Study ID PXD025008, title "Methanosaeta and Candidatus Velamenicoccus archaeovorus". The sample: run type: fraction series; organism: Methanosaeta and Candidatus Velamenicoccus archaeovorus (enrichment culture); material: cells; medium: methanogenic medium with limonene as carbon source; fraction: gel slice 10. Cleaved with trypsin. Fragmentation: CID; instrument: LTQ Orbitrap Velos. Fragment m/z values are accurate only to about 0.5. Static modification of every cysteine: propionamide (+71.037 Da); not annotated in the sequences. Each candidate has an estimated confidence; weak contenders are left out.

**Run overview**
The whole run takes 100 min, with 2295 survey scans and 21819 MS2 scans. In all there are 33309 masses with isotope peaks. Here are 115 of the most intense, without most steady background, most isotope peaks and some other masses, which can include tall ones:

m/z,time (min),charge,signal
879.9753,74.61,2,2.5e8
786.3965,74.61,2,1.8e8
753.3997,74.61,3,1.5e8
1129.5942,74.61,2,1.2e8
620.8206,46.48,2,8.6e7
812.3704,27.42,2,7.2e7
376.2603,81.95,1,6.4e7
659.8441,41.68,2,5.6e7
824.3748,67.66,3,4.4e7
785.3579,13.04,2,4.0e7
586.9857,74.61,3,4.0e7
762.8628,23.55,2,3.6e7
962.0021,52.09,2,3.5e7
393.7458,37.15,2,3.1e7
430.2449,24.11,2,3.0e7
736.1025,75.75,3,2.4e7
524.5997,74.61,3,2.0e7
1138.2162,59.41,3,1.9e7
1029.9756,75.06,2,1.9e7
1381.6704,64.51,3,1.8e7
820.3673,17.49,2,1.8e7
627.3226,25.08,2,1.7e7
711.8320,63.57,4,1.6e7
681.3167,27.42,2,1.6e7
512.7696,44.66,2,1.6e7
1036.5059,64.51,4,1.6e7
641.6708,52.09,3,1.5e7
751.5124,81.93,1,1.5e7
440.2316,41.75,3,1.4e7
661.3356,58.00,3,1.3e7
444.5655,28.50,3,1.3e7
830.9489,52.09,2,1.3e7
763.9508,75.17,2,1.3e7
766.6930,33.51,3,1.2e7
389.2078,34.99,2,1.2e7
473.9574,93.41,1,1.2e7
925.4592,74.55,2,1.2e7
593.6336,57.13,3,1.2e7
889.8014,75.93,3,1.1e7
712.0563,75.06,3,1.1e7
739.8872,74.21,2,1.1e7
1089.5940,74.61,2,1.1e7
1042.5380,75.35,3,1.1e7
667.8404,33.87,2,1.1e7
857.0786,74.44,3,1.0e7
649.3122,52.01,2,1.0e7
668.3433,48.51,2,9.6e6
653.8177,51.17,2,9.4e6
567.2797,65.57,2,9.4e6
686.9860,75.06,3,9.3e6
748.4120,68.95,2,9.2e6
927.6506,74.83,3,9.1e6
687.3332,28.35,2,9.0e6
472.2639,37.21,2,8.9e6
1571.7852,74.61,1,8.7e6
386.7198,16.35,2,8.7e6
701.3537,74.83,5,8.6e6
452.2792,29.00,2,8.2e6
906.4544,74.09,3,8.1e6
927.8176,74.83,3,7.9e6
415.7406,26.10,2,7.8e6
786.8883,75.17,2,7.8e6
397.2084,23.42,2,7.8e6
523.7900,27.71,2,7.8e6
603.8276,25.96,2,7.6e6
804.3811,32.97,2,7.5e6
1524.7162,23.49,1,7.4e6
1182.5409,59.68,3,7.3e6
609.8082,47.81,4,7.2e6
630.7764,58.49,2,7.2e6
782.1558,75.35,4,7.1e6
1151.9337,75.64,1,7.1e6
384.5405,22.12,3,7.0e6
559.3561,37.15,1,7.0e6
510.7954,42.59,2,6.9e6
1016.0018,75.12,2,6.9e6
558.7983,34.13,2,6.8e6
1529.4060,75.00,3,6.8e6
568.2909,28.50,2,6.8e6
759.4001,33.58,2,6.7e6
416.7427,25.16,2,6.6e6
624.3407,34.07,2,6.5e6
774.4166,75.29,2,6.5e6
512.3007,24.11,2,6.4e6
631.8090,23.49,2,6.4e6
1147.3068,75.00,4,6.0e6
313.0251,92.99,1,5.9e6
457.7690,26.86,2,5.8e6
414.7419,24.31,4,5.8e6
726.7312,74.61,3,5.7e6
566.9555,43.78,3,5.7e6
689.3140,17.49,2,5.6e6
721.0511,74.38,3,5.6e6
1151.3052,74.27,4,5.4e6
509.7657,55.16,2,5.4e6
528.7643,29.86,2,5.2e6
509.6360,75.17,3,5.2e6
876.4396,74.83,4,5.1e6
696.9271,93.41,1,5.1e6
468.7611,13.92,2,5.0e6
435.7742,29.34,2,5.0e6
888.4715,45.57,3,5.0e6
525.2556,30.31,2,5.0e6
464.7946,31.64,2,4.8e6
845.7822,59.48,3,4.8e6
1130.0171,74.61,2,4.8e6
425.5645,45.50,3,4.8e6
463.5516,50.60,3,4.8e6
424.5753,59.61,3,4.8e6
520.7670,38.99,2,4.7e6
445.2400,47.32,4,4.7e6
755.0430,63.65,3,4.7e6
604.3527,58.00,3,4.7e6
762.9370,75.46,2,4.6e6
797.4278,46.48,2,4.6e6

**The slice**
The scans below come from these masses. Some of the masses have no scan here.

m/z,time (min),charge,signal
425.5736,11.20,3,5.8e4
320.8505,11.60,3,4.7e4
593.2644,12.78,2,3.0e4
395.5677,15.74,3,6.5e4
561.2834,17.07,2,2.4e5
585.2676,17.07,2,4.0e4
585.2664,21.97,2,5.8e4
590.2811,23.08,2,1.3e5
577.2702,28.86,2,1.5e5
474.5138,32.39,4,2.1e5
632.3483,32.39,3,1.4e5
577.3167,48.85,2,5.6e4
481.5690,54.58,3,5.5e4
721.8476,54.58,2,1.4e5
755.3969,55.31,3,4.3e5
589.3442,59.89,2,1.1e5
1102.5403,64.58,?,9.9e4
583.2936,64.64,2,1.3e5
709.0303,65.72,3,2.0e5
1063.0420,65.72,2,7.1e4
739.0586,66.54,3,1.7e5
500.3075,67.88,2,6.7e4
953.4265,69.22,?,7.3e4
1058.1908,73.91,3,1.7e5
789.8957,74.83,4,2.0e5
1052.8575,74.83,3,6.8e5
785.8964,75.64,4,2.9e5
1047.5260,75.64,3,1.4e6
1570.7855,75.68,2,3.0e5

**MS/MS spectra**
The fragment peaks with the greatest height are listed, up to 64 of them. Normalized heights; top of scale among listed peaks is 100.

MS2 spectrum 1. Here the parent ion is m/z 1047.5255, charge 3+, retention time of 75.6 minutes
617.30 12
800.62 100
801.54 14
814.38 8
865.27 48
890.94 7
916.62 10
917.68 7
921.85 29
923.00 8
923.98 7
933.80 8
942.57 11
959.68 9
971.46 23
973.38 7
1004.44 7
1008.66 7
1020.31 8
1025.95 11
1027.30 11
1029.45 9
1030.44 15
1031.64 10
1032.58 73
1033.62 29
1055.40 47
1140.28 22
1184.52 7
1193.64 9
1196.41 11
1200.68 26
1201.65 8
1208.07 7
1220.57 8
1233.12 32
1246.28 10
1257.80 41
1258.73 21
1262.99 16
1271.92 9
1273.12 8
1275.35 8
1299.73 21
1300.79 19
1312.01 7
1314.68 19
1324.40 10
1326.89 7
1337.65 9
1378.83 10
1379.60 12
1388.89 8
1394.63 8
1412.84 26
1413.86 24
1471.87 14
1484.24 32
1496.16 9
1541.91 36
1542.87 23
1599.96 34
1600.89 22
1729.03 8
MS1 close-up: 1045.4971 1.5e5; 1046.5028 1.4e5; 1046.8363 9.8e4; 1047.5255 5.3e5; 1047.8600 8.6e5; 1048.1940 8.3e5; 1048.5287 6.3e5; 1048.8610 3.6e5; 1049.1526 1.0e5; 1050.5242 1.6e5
Peaks accounted for: y5 at 617.30; y14^2+ at 800.62; y7 at 801.54; y15^2+ at 865.27; y8 at 916.62; y8 isotope at 917.68; y16^2+ at 921.85; b18^2+ at 942.57; y17^2+ at 971.46; b10 at 1032.58; b10 isotope at 1033.62; y19^2+ at 1055.40; y21^2+ at 1140.28; b12 at 1200.68; b12 isotope at 1201.65; y23^2+ at 1233.12; y11 at 1257.80; y11 isotope at 1258.73; b24^2+ at 1262.99; b13 at 1299.73; b13 isotope at 1300.79; y12 at 1388.89; b14 at 1412.84; b14 isotope at 1413.86; b15 at 1541.91; b15 isotope at 1542.87; y14 at 1599.96; y14 isotope at 1600.89; y15 at 1729.03
Ranked matches:
- AEEIAYGQGLPAVIEPNMPMIDAIVEDVR (fairly confident)

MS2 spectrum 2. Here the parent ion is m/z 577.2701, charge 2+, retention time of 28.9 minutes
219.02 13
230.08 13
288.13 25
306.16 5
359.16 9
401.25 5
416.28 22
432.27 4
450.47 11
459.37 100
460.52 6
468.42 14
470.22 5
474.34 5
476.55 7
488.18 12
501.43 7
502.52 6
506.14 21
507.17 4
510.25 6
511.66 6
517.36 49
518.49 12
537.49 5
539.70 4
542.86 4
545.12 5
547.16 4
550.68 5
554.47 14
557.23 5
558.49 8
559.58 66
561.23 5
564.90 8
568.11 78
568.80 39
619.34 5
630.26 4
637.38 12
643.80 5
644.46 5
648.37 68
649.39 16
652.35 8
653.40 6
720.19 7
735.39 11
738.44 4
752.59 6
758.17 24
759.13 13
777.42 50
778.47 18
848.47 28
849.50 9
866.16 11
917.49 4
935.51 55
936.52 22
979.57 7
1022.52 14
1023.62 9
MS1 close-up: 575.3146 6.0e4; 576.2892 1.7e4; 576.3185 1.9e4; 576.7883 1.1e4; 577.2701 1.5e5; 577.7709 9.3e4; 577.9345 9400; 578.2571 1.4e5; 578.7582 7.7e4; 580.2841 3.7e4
Peaks accounted for: b2 at 219.02; b3-H2O or y2 at 288.13; b3 at 306.16; b4-H2O at 359.16; y3 at 416.28; y8-H2O^2+ at 459.37; y8^2+ at 468.42; b5-H2O at 488.18; b5 at 506.14; b5 isotope at 507.17; y4 at 517.36; y4 isotope at 518.49; prec-H2O^2+ at 568.11; b6-H2O at 619.34; b6 at 637.38; y5 at 648.37; y5 isotope at 649.39; b7 at 738.44; y6 at 777.42; y6 isotope at 778.47; y7 at 848.47; y7 isotope at 849.50; y8-H2O at 917.49; y8 at 935.51; y8 isotope at 936.52; b9 at 979.57; y9 at 1022.52; y9 isotope at 1023.62
Ranked matches:
- MSSAEMTQLR (confident)

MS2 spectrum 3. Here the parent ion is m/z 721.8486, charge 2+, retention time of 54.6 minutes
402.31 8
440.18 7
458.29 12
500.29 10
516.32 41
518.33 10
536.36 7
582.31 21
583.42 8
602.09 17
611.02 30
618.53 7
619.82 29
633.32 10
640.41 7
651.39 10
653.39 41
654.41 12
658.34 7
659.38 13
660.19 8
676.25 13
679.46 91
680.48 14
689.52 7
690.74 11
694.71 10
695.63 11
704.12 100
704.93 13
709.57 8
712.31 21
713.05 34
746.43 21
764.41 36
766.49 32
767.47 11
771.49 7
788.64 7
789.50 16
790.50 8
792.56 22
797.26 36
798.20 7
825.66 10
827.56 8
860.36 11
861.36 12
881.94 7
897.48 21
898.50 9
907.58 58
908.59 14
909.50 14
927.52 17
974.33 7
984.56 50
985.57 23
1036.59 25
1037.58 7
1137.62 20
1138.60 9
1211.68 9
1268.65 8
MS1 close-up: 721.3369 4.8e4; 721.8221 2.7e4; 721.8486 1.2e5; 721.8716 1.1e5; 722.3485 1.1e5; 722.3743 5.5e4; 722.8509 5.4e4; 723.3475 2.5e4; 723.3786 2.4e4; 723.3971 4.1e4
Peaks accounted for: y3 at 402.31; y4 at 516.32; b5-H2O at 518.33; b5 at 536.36; y10-H2O^2+ at 611.02; y10^2+ at 619.82; b6-H2O at 633.32; b6 at 651.39; y5 at 679.46; y5 isotope at 680.48; prec-H2O^2+ at 713.05; b7-H2O at 746.43; b7 at 764.41; y6 at 792.56; y7 at 907.58; y7 isotope at 908.59; b8 at 927.52; y8 at 1036.59; y8 isotope at 1037.58; y9 or b10-H2O at 1137.62; b11 at 1268.65
Ranked matches:
- GFTTEDIYNNLR (confident)

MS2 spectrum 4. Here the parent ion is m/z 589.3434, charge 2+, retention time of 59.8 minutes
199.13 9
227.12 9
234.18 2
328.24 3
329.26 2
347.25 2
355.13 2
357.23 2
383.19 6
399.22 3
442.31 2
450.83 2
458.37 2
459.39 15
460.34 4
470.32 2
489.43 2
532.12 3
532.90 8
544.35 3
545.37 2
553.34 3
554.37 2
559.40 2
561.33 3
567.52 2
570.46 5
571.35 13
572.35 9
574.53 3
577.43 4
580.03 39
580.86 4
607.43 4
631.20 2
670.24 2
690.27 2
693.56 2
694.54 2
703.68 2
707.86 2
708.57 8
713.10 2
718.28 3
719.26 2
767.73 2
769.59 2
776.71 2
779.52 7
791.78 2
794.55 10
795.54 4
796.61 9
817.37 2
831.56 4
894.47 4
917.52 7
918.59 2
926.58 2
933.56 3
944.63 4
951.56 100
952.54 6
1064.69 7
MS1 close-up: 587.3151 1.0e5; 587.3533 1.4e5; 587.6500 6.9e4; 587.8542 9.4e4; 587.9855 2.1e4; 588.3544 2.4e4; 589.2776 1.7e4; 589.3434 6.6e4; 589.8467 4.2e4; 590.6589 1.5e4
Peaks accounted for: a2 at 199.13; b2 at 227.12; y2 at 234.18; y3 at 347.25; b4 at 399.22; y4 at 460.34; b5 at 470.32; y10^2+ at 532.90; b6-H2O at 553.34; b6 at 571.35; prec-H2O^2+ at 580.03; y5 at 607.43; y6 at 708.57; b7 at 718.28; y7 at 779.52; b8 at 831.56; y8 at 894.47; b9-H2O at 926.58; y9-H2O at 933.56; b9 at 944.63; y9 at 951.56; y9 isotope at 952.54; y10 at 1064.69
Ranked matches:
- ILGDATFLLSK (confident)

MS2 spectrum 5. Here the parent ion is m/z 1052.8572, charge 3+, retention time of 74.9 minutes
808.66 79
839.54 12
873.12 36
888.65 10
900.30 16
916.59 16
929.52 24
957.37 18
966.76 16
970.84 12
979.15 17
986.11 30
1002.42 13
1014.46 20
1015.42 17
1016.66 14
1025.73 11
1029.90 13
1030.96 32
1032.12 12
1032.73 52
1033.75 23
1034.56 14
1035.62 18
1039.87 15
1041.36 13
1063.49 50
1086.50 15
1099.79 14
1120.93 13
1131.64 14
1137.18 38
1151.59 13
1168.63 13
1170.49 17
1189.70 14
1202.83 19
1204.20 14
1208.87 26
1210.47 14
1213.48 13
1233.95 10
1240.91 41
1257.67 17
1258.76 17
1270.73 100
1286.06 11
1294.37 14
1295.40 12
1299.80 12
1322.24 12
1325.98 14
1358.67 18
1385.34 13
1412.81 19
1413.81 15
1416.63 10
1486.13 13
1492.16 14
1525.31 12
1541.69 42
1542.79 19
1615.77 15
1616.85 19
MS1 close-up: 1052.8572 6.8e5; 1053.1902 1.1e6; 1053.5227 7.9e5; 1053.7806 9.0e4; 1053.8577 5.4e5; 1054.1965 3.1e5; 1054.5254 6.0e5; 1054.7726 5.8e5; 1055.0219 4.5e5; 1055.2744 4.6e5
Relative to scan 1, this peptide measures about 16.00 Da heavier. Recurring here: that scan's b10, b13, b14, b15, y8 and y11. Shifted by that mass, divided by the ion's charge: that scan's b24^2+ to 1270.73, y14 to 1615.77, y14^2+ to 808.66, y15^2+ to 873.12, y16^2+ to 929.52.
Peaks accounted for: y14^2+ at 808.66; y15^2+ at 873.12; y8 at 916.59; y16^2+ at 929.52; y17^2+ at 979.15; y18^2+ or b10-H2O at 1014.46; b10 at 1032.73; b10 isotope at 1033.75; y19^2+ at 1063.49; y23^2+ at 1240.91; y11 at 1257.67; b24^2+ at 1270.73; b13 at 1299.80; y24^2+ at 1322.24; b14 at 1412.81; b14 isotope at 1413.81; b15 at 1541.69; b15 isotope at 1542.79; y14 at 1615.77; y14 isotope at 1616.85
Ranked matches:
- AEEIAYGQGLPAVIEPNM(+15.99)PMIDAIVEDVR (fairly confident)

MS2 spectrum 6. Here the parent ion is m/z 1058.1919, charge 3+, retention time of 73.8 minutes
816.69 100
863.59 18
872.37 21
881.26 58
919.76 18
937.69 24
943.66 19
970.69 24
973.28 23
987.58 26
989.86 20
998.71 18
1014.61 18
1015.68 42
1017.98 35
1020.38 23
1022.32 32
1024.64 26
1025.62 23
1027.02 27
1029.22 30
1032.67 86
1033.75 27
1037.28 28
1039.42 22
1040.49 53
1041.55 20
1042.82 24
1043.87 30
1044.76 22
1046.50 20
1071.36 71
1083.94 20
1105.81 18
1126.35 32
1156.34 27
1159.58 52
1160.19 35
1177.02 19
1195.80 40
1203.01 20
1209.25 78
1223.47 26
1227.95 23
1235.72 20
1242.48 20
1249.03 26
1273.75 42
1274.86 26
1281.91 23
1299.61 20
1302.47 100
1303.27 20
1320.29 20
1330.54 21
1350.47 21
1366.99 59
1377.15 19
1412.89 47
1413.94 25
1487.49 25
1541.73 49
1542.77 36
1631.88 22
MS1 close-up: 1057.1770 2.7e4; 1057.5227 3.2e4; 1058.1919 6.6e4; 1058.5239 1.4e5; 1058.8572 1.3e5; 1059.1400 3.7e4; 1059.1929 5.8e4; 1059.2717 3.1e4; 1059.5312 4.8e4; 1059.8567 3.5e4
Compared with scan 5, the neutral mass is about 16.00 Da heavier. Recurring here: that scan's b10, b13, b14 and b15. Moved by the same mass, divided by the ion's charge: that scan's y11 to 1273.75, y14 to 1631.88, y14^2+ to 816.69, y15^2+ to 881.26, y16^2+ to 937.69.
Peaks accounted for: y14^2+ at 816.69; y15^2+ at 881.26; y16^2+ at 937.69; b10-H2O at 1014.61; b10 at 1032.67; b10 isotope at 1033.75; y19^2+ at 1071.36; y21^2+ at 1156.34; y23^2+ at 1249.03; y11 at 1273.75; y11 isotope at 1274.86; b13 at 1299.61; y24^2+ at 1330.54; b14 at 1412.89; b14 isotope at 1413.94; b15 at 1541.73; b15 isotope at 1542.77; y14 at 1631.88
Ranked matches:
- AEEIAYGQGLPAVIEPNM(+15.99)PM(+15.99)IDAIVEDVR (fairly confident)

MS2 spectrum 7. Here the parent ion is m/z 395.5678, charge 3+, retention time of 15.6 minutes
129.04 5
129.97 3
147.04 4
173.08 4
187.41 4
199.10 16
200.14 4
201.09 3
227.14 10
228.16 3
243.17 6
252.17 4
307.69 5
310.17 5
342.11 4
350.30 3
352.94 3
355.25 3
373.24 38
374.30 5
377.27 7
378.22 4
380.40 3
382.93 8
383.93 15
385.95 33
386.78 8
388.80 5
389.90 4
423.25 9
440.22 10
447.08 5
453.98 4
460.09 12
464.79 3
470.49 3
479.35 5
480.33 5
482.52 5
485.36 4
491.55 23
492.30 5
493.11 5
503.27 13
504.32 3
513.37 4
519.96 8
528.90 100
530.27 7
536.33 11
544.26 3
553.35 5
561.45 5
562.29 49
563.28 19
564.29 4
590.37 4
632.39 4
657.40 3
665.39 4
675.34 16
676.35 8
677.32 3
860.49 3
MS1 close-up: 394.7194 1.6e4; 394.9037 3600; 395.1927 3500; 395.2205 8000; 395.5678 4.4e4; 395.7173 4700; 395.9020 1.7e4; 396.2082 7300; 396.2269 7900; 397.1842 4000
Peaks accounted for: y1 at 147.04; y6^2+ at 373.24; b4-NH3 at 423.25; b4 at 440.22; y8^2+ at 480.33; y4 at 503.27; y4 isotope at 504.32; b9^2+ or y9-H2O^2+ at 519.96; y9^2+ at 528.90; b5-NH3 at 536.33; b5 at 553.35; y5 at 632.39; y7 at 860.49
Ranked matches:
- KPVDIEEVKK (confident)

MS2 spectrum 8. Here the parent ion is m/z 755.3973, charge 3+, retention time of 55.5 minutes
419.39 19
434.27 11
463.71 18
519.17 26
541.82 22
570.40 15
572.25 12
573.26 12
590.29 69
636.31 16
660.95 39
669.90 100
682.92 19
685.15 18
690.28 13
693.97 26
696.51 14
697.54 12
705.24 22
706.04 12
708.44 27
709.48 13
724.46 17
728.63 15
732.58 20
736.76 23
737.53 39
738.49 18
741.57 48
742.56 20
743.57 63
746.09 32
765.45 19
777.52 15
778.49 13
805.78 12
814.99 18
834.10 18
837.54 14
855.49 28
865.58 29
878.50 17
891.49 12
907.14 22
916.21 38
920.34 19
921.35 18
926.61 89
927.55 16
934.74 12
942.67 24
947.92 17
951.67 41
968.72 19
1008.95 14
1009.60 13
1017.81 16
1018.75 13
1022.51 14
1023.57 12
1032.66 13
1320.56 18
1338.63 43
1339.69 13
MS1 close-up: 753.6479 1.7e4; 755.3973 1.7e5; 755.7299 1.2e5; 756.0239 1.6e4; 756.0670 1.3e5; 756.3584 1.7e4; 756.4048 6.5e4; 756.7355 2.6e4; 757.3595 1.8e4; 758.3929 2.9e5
Peaks accounted for: y4 at 434.27; y6 at 636.31; y12^2+ at 669.90; b13-H2O^2+ at 685.15; b13^2+ at 693.97; b7-H2O at 724.46; b14-H2O^2+ at 741.57; y7 at 765.45; b15^2+ at 814.99; y16^2+ at 834.10; b8-H2O at 837.54; b8 at 855.49; b16^2+ at 865.58; y8 at 878.50; b17-H2O^2+ at 907.14; b17^2+ at 916.21; b9 at 926.61; b9 isotope at 927.55; b18-H2O^2+ at 942.67; b18^2+ at 951.67; b19^2+ at 1008.95; y12 at 1338.63; y12 isotope at 1339.69
Ranked matches:
- RTQLVGSIAPDFTLETTADTK (confident)

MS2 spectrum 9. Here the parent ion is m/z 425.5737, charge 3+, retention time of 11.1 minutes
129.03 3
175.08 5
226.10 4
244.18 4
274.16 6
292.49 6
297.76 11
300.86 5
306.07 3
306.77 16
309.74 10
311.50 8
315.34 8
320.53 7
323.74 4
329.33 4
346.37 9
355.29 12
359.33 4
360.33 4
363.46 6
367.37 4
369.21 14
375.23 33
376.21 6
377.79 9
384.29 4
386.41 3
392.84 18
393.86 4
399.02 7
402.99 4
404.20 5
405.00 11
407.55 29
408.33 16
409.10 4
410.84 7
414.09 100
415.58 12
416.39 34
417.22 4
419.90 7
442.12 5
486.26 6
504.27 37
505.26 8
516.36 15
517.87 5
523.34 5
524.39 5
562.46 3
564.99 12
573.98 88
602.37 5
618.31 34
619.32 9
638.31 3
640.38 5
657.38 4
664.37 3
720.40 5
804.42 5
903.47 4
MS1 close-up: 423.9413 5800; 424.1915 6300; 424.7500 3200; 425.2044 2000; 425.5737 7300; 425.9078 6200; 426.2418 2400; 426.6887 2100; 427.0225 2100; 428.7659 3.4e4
Peaks accounted for: y1 at 175.08; b2-H2O at 226.10; b2 at 244.18; y2 at 274.16; y5^2+ at 309.74; b6^2+ at 329.33; b3-NH3 at 355.29; y6^2+ at 359.33; y3 at 375.23; y3 isotope at 376.21; b7^2+ at 386.41; y4-H2O at 486.26; y4 at 504.27; y4 isotope at 505.26; y9^2+ at 516.36; y10-H2O^2+ at 564.99; y10^2+ at 573.98; y5 at 618.31; y5 isotope at 619.32; b6 at 657.38; y7 at 804.42; y8 at 903.47
Ranked matches:
- KDKVSVNETVR (confident)

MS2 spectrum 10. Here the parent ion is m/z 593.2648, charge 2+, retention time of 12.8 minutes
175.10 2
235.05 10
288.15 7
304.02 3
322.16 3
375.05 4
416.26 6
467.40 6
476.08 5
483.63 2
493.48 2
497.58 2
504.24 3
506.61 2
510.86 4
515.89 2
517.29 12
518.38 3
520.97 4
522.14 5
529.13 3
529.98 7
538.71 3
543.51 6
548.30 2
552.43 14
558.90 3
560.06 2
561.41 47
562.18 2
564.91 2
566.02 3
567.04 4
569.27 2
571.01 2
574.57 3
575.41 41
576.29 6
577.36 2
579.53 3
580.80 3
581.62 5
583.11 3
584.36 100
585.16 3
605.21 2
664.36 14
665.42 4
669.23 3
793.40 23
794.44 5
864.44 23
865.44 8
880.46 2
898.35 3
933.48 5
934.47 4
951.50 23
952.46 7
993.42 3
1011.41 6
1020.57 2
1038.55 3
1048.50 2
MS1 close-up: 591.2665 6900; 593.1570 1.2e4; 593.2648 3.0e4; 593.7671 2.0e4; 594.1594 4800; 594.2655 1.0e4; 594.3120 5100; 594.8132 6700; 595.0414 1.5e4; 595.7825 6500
Against scan 2, this peptide measures about 31.99 Da heavier. Recurring here: scan 2's y3 and y4. Moved by the same mass: that scan's b6 to 669.23, b9 to 1011.41.
Peaks accounted for: y1 at 175.10; b2 at 235.05; y2 at 288.15; b3-H2O at 304.02; b3 at 322.16; b4-H2O at 375.05; y3 at 416.26; b5-H2O at 504.24; y4 at 517.29; y4 isotope at 518.38; b5 at 522.14; prec-H2O^2+ at 584.36; y5 at 664.36; y5 isotope at 665.42; b6 at 669.23; y6 at 793.40; y6 isotope at 794.44; y7 at 864.44; y7 isotope at 865.44; b8 at 898.35; y8-H2O at 933.48; y8 at 951.50; y8 isotope at 952.46; b9-H2O at 993.42; b9 at 1011.41; y9-H2O at 1020.57; y9 at 1038.55
Ranked matches:
- M(+15.99)SSAEM(+15.99)TQLR (confident)

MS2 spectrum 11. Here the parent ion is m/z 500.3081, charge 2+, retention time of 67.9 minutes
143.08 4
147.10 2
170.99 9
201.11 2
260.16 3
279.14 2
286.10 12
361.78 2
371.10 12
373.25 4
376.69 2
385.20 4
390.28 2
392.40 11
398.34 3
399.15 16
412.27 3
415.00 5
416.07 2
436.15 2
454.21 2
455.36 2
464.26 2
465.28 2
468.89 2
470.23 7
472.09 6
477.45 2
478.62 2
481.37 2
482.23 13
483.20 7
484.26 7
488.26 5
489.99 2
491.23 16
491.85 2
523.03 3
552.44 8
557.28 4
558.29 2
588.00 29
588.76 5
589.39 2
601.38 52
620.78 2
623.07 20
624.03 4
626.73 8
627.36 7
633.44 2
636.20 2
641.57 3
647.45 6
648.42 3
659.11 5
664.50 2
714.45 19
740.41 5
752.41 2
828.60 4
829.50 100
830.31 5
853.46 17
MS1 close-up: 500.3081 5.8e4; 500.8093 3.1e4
Peaks accounted for: a2 at 143.08; y1 at 147.10; b2 at 170.99; y2 at 260.16; b3 at 286.10; y3 at 373.25; b4 at 399.15; a5 at 470.23; prec-H2O^2+ at 491.23; y5 at 601.38; b6 at 627.36; y6 at 714.45; b7 at 740.41; y7 at 829.50; y7 isotope at 830.31; b8 at 853.46
Ranked matches:
- GIDIVELLK (confident)

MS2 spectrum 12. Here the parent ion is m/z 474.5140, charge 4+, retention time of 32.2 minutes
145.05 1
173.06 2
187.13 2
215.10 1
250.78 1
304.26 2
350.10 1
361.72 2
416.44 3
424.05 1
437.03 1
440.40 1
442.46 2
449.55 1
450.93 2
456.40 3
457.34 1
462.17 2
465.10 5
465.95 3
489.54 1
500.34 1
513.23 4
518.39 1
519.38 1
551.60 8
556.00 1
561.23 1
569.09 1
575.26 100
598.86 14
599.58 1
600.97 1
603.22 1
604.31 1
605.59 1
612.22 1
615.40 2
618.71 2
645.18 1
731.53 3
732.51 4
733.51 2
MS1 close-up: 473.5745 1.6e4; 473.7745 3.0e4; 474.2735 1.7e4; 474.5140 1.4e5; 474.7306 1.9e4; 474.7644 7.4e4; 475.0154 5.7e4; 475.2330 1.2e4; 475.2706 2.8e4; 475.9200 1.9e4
Peaks accounted for: b2 at 173.06; y14^3+ at 513.23; y15^3+ at 551.60; y16^3+ at 575.26; y17^3+ at 598.86
Ranked matches:
- TAADASRPLLNVADPQKK (confident)

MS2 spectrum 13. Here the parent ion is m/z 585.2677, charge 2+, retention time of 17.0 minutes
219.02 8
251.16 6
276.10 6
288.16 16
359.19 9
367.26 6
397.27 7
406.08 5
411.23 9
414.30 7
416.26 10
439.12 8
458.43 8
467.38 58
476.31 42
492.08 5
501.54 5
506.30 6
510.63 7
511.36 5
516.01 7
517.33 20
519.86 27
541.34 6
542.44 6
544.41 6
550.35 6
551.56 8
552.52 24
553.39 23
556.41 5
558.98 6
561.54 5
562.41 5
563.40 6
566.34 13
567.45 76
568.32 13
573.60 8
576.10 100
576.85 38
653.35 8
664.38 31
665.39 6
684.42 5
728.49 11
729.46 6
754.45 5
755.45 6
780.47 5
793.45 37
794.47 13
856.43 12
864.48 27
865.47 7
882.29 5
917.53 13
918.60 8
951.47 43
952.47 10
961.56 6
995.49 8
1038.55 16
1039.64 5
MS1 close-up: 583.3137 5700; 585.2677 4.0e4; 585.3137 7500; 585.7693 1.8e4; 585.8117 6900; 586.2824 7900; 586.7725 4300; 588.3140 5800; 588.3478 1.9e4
Compared with scan 10, this peptide measures about 15.99 Da lighter. Recurring here: that scan's y3, y4, y5, y6, y7, y8 and y9. Shifted by that mass: that scan's b2 to 219.02, b5 to 506.30, b6 to 653.35, b8 to 882.29, b9 to 995.49.
Peaks accounted for: b2 at 219.02; b3-H2O or y2 at 288.16; b4-H2O at 359.19; y6^2+ at 397.27; y3 at 416.26; y8-H2O^2+ at 467.38; y8^2+ at 476.31; b5 at 506.30; y4 at 517.33; y9^2+ at 519.86; prec-H2O^2+ at 576.10; b6 at 653.35; y5 at 664.38; y5 isotope at 665.39; b7 at 754.45; y6 at 793.45; y6 isotope at 794.47; y7 at 864.48; b8 at 882.29; y8 at 951.47; y8 isotope at 952.47; b9 at 995.49; y9 at 1038.55; y9 isotope at 1039.64
Ranked matches:
- MSSAEM(+15.99)TQLR (confident)

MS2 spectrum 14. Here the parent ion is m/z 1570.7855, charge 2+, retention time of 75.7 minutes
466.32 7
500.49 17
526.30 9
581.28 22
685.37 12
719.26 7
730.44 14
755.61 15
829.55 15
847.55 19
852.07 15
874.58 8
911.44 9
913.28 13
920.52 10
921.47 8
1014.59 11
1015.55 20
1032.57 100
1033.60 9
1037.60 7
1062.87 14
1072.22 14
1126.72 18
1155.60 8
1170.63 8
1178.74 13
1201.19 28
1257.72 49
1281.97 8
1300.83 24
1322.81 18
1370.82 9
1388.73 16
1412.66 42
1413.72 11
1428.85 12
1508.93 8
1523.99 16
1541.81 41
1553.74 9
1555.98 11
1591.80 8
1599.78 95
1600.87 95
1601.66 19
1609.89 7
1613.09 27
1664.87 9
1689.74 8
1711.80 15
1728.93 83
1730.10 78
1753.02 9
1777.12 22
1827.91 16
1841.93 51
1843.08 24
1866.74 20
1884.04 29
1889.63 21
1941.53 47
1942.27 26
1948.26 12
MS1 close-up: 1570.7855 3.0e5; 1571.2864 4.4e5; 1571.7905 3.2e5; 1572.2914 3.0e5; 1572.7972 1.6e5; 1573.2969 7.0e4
Same neutral mass as scan 1, at another charge and at about the same time. Shared peaks include scan 1's b10, b14, b15, y11, y12, y14 and y15.
Peaks accounted for: y6 at 730.44; b10-H2O at 1014.59; b10-NH3 at 1015.55; b10 at 1032.57; b10 isotope at 1033.60; y11 at 1257.72; y12 at 1388.73; b14 at 1412.66; b14 isotope at 1413.72; b15 at 1541.81; y14 at 1599.78; y14 isotope at 1600.87; y15-NH3 at 1711.80; y15 at 1728.93; y15 isotope at 1730.10; b17 at 1753.02; y16 at 1841.93; y16 isotope at 1843.08; b18 at 1884.04
Ranked matches:
- AEEIAYGQGLPAVIEPNMPMIDAIVEDVR (fairly confident)

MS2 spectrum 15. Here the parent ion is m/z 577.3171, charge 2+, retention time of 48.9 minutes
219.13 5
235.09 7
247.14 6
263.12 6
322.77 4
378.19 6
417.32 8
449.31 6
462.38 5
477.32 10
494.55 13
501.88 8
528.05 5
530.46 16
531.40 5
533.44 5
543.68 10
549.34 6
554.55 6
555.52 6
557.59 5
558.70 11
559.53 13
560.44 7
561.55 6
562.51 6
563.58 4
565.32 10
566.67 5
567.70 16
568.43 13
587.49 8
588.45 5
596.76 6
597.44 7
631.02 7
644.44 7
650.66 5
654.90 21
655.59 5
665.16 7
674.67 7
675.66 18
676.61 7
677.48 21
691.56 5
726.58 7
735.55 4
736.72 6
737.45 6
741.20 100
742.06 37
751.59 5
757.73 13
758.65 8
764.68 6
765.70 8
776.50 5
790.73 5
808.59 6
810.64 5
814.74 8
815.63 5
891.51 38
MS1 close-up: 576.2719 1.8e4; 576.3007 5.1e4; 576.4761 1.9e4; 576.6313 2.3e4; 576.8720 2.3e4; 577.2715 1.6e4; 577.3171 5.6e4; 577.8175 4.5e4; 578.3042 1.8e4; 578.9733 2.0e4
Peaks accounted for: b2 at 263.12; b3 at 378.19; y4 at 417.32; a4 at 449.31; b4 at 477.32; y5 at 530.46; y5 isotope at 531.40; prec-H2O^2+ at 568.43; y6 at 677.48; b6 at 737.45; y7 at 776.50; b7 at 808.59; y8 at 891.51
Ranked matches:
- YVDVFLAAQK (confident)

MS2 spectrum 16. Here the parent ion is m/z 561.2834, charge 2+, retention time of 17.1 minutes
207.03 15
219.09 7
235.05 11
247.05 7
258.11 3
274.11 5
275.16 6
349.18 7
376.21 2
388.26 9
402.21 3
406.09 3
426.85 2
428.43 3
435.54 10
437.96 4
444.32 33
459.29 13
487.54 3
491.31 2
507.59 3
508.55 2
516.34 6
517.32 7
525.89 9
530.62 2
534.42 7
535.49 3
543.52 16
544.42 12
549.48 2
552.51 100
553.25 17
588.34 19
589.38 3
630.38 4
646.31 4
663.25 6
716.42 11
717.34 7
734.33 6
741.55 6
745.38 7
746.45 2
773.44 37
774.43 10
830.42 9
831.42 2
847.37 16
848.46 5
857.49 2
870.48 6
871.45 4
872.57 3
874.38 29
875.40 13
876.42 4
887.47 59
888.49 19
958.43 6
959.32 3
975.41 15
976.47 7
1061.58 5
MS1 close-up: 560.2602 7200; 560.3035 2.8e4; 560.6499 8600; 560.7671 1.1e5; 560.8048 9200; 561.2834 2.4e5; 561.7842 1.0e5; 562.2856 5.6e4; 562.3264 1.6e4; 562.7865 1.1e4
Peaks accounted for: a2 at 207.03; b2 at 235.05; y2-NH3 at 258.11; y2 at 275.16; b3 at 349.18; y3 at 388.26; b4 at 406.09; y8^2+ at 444.32; y4 at 459.29; y9^2+ at 525.89; prec-H2O^2+ at 552.51; prec-NH3^2+ at 553.25; y5 at 588.34; y5 isotope at 589.38; b6-NH3 at 646.31; b6 at 663.25; y6 at 716.42; b7 at 734.33; y7 at 773.44; y7 isotope at 774.43; b8-NH3 at 830.42; b8-NH3 isotope at 831.42; b8 at 847.37; b8 isotope at 848.46; y8-NH3 at 870.48; y8-NH3 isotope at 871.45; y8 at 887.47; y8 isotope at 888.49; b9-NH3 at 958.43; b9-NH3 isotope at 959.32; b9 at 975.41; b9 isotope at 976.47
Ranked matches:
- AYNGQEALQK (confident)

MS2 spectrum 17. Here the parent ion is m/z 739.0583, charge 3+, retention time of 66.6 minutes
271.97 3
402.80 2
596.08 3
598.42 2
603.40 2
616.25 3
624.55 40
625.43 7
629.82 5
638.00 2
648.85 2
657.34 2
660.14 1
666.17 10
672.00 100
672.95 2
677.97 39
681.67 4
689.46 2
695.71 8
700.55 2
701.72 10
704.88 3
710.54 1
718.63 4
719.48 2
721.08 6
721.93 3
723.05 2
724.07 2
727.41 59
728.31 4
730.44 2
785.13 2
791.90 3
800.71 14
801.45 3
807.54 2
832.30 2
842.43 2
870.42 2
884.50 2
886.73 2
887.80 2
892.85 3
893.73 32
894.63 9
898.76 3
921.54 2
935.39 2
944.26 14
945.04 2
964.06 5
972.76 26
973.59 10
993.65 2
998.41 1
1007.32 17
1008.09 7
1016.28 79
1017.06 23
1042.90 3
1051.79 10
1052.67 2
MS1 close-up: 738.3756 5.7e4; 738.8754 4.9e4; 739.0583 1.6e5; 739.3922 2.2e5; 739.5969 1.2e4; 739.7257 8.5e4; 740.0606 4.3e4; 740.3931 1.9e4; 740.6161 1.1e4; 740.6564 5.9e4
Peaks accounted for: b6 at 616.25; y15^3+ at 629.82; y11^2+ or y17-H2O^3+ at 672.00; y17^3+ at 677.97; y18-H2O^3+ or y18-NH3^3+ at 695.71; y18^3+ at 701.72; b7-NH3 or y12-H2O^2+ at 727.41; y13^2+ at 800.71; y14^2+ at 893.73; y15^2+ at 944.26; y16^2+ or b17^2+ at 972.76; y17-H2O^2+ at 1007.32; y17^2+ at 1016.28; y18^2+ at 1051.79
Ranked matches:
- LASGTWQQIVLVDFDNRPR (confident)

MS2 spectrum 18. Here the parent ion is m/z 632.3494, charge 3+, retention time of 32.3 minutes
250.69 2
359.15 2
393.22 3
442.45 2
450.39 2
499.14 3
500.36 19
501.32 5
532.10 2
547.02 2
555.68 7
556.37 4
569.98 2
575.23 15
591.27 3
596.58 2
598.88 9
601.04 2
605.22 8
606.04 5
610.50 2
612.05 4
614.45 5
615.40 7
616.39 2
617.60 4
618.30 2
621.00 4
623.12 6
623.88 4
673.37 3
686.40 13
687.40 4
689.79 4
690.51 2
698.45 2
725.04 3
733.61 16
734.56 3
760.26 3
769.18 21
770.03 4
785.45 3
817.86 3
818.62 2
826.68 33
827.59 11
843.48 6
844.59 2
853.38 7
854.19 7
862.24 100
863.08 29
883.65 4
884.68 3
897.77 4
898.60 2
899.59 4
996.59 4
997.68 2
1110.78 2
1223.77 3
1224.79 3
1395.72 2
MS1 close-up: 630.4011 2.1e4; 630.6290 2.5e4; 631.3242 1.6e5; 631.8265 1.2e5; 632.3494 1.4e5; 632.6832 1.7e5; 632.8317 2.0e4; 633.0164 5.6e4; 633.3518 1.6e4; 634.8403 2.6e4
Peaks accounted for: b4 at 359.15; y8^2+ at 450.39; y4 at 500.36; y4 isotope at 501.32; y16^3+ at 575.23; y17^3+ at 598.88; y11^2+ at 612.05; y5 at 615.40; y5 isotope at 616.39; b7 at 673.37; y6 at 686.40; y6 isotope at 687.40; b14^2+ at 698.45; y13^2+ at 733.61; y14^2+ at 769.18; y7 at 785.45; y15^2+ at 826.68; y16^2+ at 862.24; b9 at 883.65; y17^2+ at 897.77; y8 at 899.59; b10 at 996.59; b10 isotope at 997.68; b11 at 1110.78; b14 at 1395.72
Ranked matches:
- TAADASRPLLNVADPQKK (confident)

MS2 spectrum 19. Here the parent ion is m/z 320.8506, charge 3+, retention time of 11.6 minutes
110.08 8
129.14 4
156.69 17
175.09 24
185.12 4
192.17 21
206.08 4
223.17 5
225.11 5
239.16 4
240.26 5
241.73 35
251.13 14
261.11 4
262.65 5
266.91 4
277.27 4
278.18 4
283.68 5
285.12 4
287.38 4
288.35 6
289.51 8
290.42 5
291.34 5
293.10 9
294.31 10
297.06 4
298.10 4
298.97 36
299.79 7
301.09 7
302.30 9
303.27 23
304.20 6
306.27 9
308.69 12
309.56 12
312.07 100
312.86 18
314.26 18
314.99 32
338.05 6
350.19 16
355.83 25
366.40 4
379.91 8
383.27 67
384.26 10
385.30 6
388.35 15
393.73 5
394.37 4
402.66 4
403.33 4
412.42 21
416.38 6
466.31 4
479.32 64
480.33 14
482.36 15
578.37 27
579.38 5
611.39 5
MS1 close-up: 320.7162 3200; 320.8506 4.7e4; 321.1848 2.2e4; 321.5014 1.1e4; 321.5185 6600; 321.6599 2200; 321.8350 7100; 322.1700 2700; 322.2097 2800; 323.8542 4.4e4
Peaks accounted for: immonium H at 110.08; y2^2+ at 156.69; y1 at 175.09; y3^2+ at 192.17; a2 at 223.17; b4^2+ at 240.26; y4^2+ at 241.73; b2 at 251.13; y5^2+ at 306.27; y2 at 312.07; prec-H2O^3+ at 314.99; b3 at 350.19; y6^2+ at 355.83; y3 at 383.27; y3 isotope at 384.26; b7^2+ at 393.73; y7^2+ at 412.42; b4 at 479.32; b4 isotope at 480.33; y4 at 482.36; b5 at 578.37; b5 isotope at 579.38; y5 at 611.39
Ranked matches:
- HLVEVAHR (confident)

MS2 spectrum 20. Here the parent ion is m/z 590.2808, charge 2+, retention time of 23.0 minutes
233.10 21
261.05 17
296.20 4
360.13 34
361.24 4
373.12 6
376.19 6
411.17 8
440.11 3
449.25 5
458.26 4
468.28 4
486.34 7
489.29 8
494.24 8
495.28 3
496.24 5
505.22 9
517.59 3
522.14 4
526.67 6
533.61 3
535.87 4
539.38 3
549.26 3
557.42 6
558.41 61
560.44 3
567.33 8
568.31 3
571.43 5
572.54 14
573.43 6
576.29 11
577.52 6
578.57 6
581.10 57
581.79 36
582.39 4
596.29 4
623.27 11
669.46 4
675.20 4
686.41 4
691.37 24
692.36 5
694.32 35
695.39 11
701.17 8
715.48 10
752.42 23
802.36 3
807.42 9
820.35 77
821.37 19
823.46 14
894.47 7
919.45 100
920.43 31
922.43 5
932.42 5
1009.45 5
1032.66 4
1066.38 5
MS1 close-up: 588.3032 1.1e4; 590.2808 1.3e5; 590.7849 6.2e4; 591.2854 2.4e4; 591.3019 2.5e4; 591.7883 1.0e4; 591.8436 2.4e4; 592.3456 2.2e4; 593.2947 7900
Peaks accounted for: a2 at 233.10; b2 at 261.05; b3 at 360.13; b3 isotope at 361.24; y4 at 376.19; b4 at 489.29; y5 at 505.22; y6 at 576.29; prec-H2O^2+ at 581.10; b6 at 675.20; y7 at 691.37; y7 isotope at 692.36; y8-H2O at 802.36; y8 at 820.35; y8 isotope at 821.37; y9 at 919.45; y9 isotope at 920.43; b9 at 932.42
Ranked matches:
- M(+15.99)IVEDAEGATK (confident)

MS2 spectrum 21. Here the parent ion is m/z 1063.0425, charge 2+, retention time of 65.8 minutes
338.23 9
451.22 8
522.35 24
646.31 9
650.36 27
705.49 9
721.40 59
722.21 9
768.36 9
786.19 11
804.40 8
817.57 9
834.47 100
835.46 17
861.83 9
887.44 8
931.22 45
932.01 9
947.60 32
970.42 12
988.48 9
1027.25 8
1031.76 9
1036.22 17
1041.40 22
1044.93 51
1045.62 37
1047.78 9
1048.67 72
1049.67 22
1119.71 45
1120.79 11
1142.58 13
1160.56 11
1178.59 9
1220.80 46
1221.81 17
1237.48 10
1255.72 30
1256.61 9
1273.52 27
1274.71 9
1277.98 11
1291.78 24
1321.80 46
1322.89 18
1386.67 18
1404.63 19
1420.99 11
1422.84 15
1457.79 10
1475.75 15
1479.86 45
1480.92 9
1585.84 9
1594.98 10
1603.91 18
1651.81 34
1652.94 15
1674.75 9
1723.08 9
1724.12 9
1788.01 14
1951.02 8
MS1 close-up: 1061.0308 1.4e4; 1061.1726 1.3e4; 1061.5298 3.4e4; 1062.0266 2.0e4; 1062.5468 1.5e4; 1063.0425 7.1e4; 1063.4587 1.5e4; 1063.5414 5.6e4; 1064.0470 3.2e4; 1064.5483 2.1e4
Peaks accounted for: y2 at 338.23; y3 at 451.22; y4 at 522.35; b7 at 646.31; y5 at 650.36; y6 at 721.40; y6 isotope at 722.21; b9 at 804.40; y7-NH3 or y16-H2O^2+ at 817.57; y7 at 834.47; y7 isotope at 835.46; b10-H2O at 887.44; y8 at 947.60; b11-H2O at 988.48; y9 at 1048.67; y9 isotope at 1049.67; y10 at 1119.71; y10 isotope at 1120.79; b13-H2O at 1160.56; b13 at 1178.59; y11 at 1220.80; y11 isotope at 1221.81; b14 at 1291.78; y12 at 1321.80; y12 isotope at 1322.89; b15-H2O at 1386.67; b15 at 1404.63; y13 at 1422.84; b16-H2O at 1457.79; b16 at 1475.75; y14 at 1479.86; y14 isotope at 1480.92; b17-H2O at 1585.84; y15 at 1594.98; b17 at 1603.91; y16 at 1651.81; y16 isotope at 1652.94; b18 at 1674.75; y17 at 1723.08; y17 isotope at 1724.12; b19 at 1788.01; b20 at 1951.02
Ranked matches:
- TSDVAGDGTTTATILAQAIYR (confident)

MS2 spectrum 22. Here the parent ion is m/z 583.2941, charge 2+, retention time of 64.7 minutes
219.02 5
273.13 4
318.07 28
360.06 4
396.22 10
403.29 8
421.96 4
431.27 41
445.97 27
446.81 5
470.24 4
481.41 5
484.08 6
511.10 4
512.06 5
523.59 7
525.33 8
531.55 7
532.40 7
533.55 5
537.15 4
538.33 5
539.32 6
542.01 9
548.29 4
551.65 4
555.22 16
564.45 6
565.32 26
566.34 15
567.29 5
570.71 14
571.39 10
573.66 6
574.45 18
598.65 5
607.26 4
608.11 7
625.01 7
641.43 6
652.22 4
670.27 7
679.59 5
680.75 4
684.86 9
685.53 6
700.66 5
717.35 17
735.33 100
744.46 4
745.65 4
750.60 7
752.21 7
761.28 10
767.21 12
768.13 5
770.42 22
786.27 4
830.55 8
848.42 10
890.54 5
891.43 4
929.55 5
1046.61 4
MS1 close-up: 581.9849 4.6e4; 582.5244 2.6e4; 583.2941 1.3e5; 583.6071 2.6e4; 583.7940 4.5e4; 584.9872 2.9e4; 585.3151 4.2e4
Peaks accounted for: b3 at 318.07; y3 at 396.22; a4 at 403.29; b4 at 431.27; y4 at 525.33; prec-H2O^2+ at 574.45; b6 at 641.43; y6-H2O at 717.35; y6 at 735.33; b7 at 770.42; y7 at 848.42; y8-H2O at 929.55; b9 at 1046.61
Ranked matches:
- AFVLPLEEM(+15.99)T (confident)

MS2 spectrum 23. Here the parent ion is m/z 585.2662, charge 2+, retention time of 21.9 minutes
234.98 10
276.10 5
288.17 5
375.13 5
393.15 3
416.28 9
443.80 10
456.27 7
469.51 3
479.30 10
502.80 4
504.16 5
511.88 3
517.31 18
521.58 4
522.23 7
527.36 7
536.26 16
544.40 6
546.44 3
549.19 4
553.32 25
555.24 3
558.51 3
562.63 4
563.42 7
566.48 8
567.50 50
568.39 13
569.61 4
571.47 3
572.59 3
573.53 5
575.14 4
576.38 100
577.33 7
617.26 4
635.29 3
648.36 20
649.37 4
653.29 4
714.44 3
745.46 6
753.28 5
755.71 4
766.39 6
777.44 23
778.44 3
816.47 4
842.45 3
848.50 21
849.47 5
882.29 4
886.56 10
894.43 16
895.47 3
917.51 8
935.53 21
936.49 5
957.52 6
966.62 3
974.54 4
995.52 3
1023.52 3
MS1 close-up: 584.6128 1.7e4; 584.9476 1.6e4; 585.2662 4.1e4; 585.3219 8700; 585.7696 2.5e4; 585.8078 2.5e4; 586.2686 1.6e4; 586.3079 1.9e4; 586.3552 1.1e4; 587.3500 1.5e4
The same precursor as scan 13, but 5 min later. A modification may sit on another residue here, which would move the fragments between the two sites. Shared peaks include scan 13's b6, b8, b9, y3 and y4.
Peaks accounted for: b2 at 234.98; y2 at 288.17; b4-H2O at 375.13; b4 at 393.15; y3 at 416.28; b5-H2O at 504.16; y4 at 517.31; b5 at 522.23; prec-H2O^2+ at 576.38; b6-H2O at 635.29; y5 at 648.36; y5 isotope at 649.37; b6 at 653.29; y6 at 777.44; y6 isotope at 778.44; y7 at 848.50; y7 isotope at 849.47; b8 at 882.29; y8-H2O at 917.51; y8 at 935.53; y8 isotope at 936.49; b9 at 995.52
Ranked matches:
- M(+15.99)SSAEMTQLR (confident)

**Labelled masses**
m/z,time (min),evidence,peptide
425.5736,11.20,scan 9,KDKVSVNETVR
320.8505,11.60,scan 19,HLVEVAHR
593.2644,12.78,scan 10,M(+15.99)SSAEM(+15.99)TQLR
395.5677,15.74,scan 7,KPVDIEEVKK
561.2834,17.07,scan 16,AYNGQEALQK
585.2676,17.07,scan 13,MSSAEM(+15.99)TQLR
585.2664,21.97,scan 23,M(+15.99)SSAEMTQLR
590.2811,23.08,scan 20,M(+15.99)IVEDAEGATK
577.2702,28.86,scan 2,MSSAEMTQLR
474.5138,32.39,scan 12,TAADASRPLLNVADPQKK
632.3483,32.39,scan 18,TAADASRPLLNVADPQKK
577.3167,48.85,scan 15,YVDVFLAAQK
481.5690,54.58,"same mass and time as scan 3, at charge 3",GFTTEDIYNNLR
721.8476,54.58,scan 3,GFTTEDIYNNLR
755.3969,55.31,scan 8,RTQLVGSIAPDFTLETTADTK
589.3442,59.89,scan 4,ILGDATFLLSK
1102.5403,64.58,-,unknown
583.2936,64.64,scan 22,AFVLPLEEM(+15.99)T
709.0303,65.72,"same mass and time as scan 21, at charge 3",TSDVAGDGTTTATILAQAIYR
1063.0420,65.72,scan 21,TSDVAGDGTTTATILAQAIYR
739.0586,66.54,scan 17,LASGTWQQIVLVDFDNRPR
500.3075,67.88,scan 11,GIDIVELLK
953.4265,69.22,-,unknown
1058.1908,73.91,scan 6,AEEIAYGQGLPAVIEPNM(+15.99)PM(+15.99)IDAIVEDVR
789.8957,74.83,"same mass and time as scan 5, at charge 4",AEEIAYGQGLPAVIEPNM(+15.99)PMIDAIVEDVR
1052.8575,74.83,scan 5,AEEIAYGQGLPAVIEPNM(+15.99)PMIDAIVEDVR
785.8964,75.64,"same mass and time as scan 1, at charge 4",AEEIAYGQGLPAVIEPNMPMIDAIVEDVR
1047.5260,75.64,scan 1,AEEIAYGQGLPAVIEPNMPMIDAIVEDVR
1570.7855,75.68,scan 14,AEEIAYGQGLPAVIEPNMPMIDAIVEDVR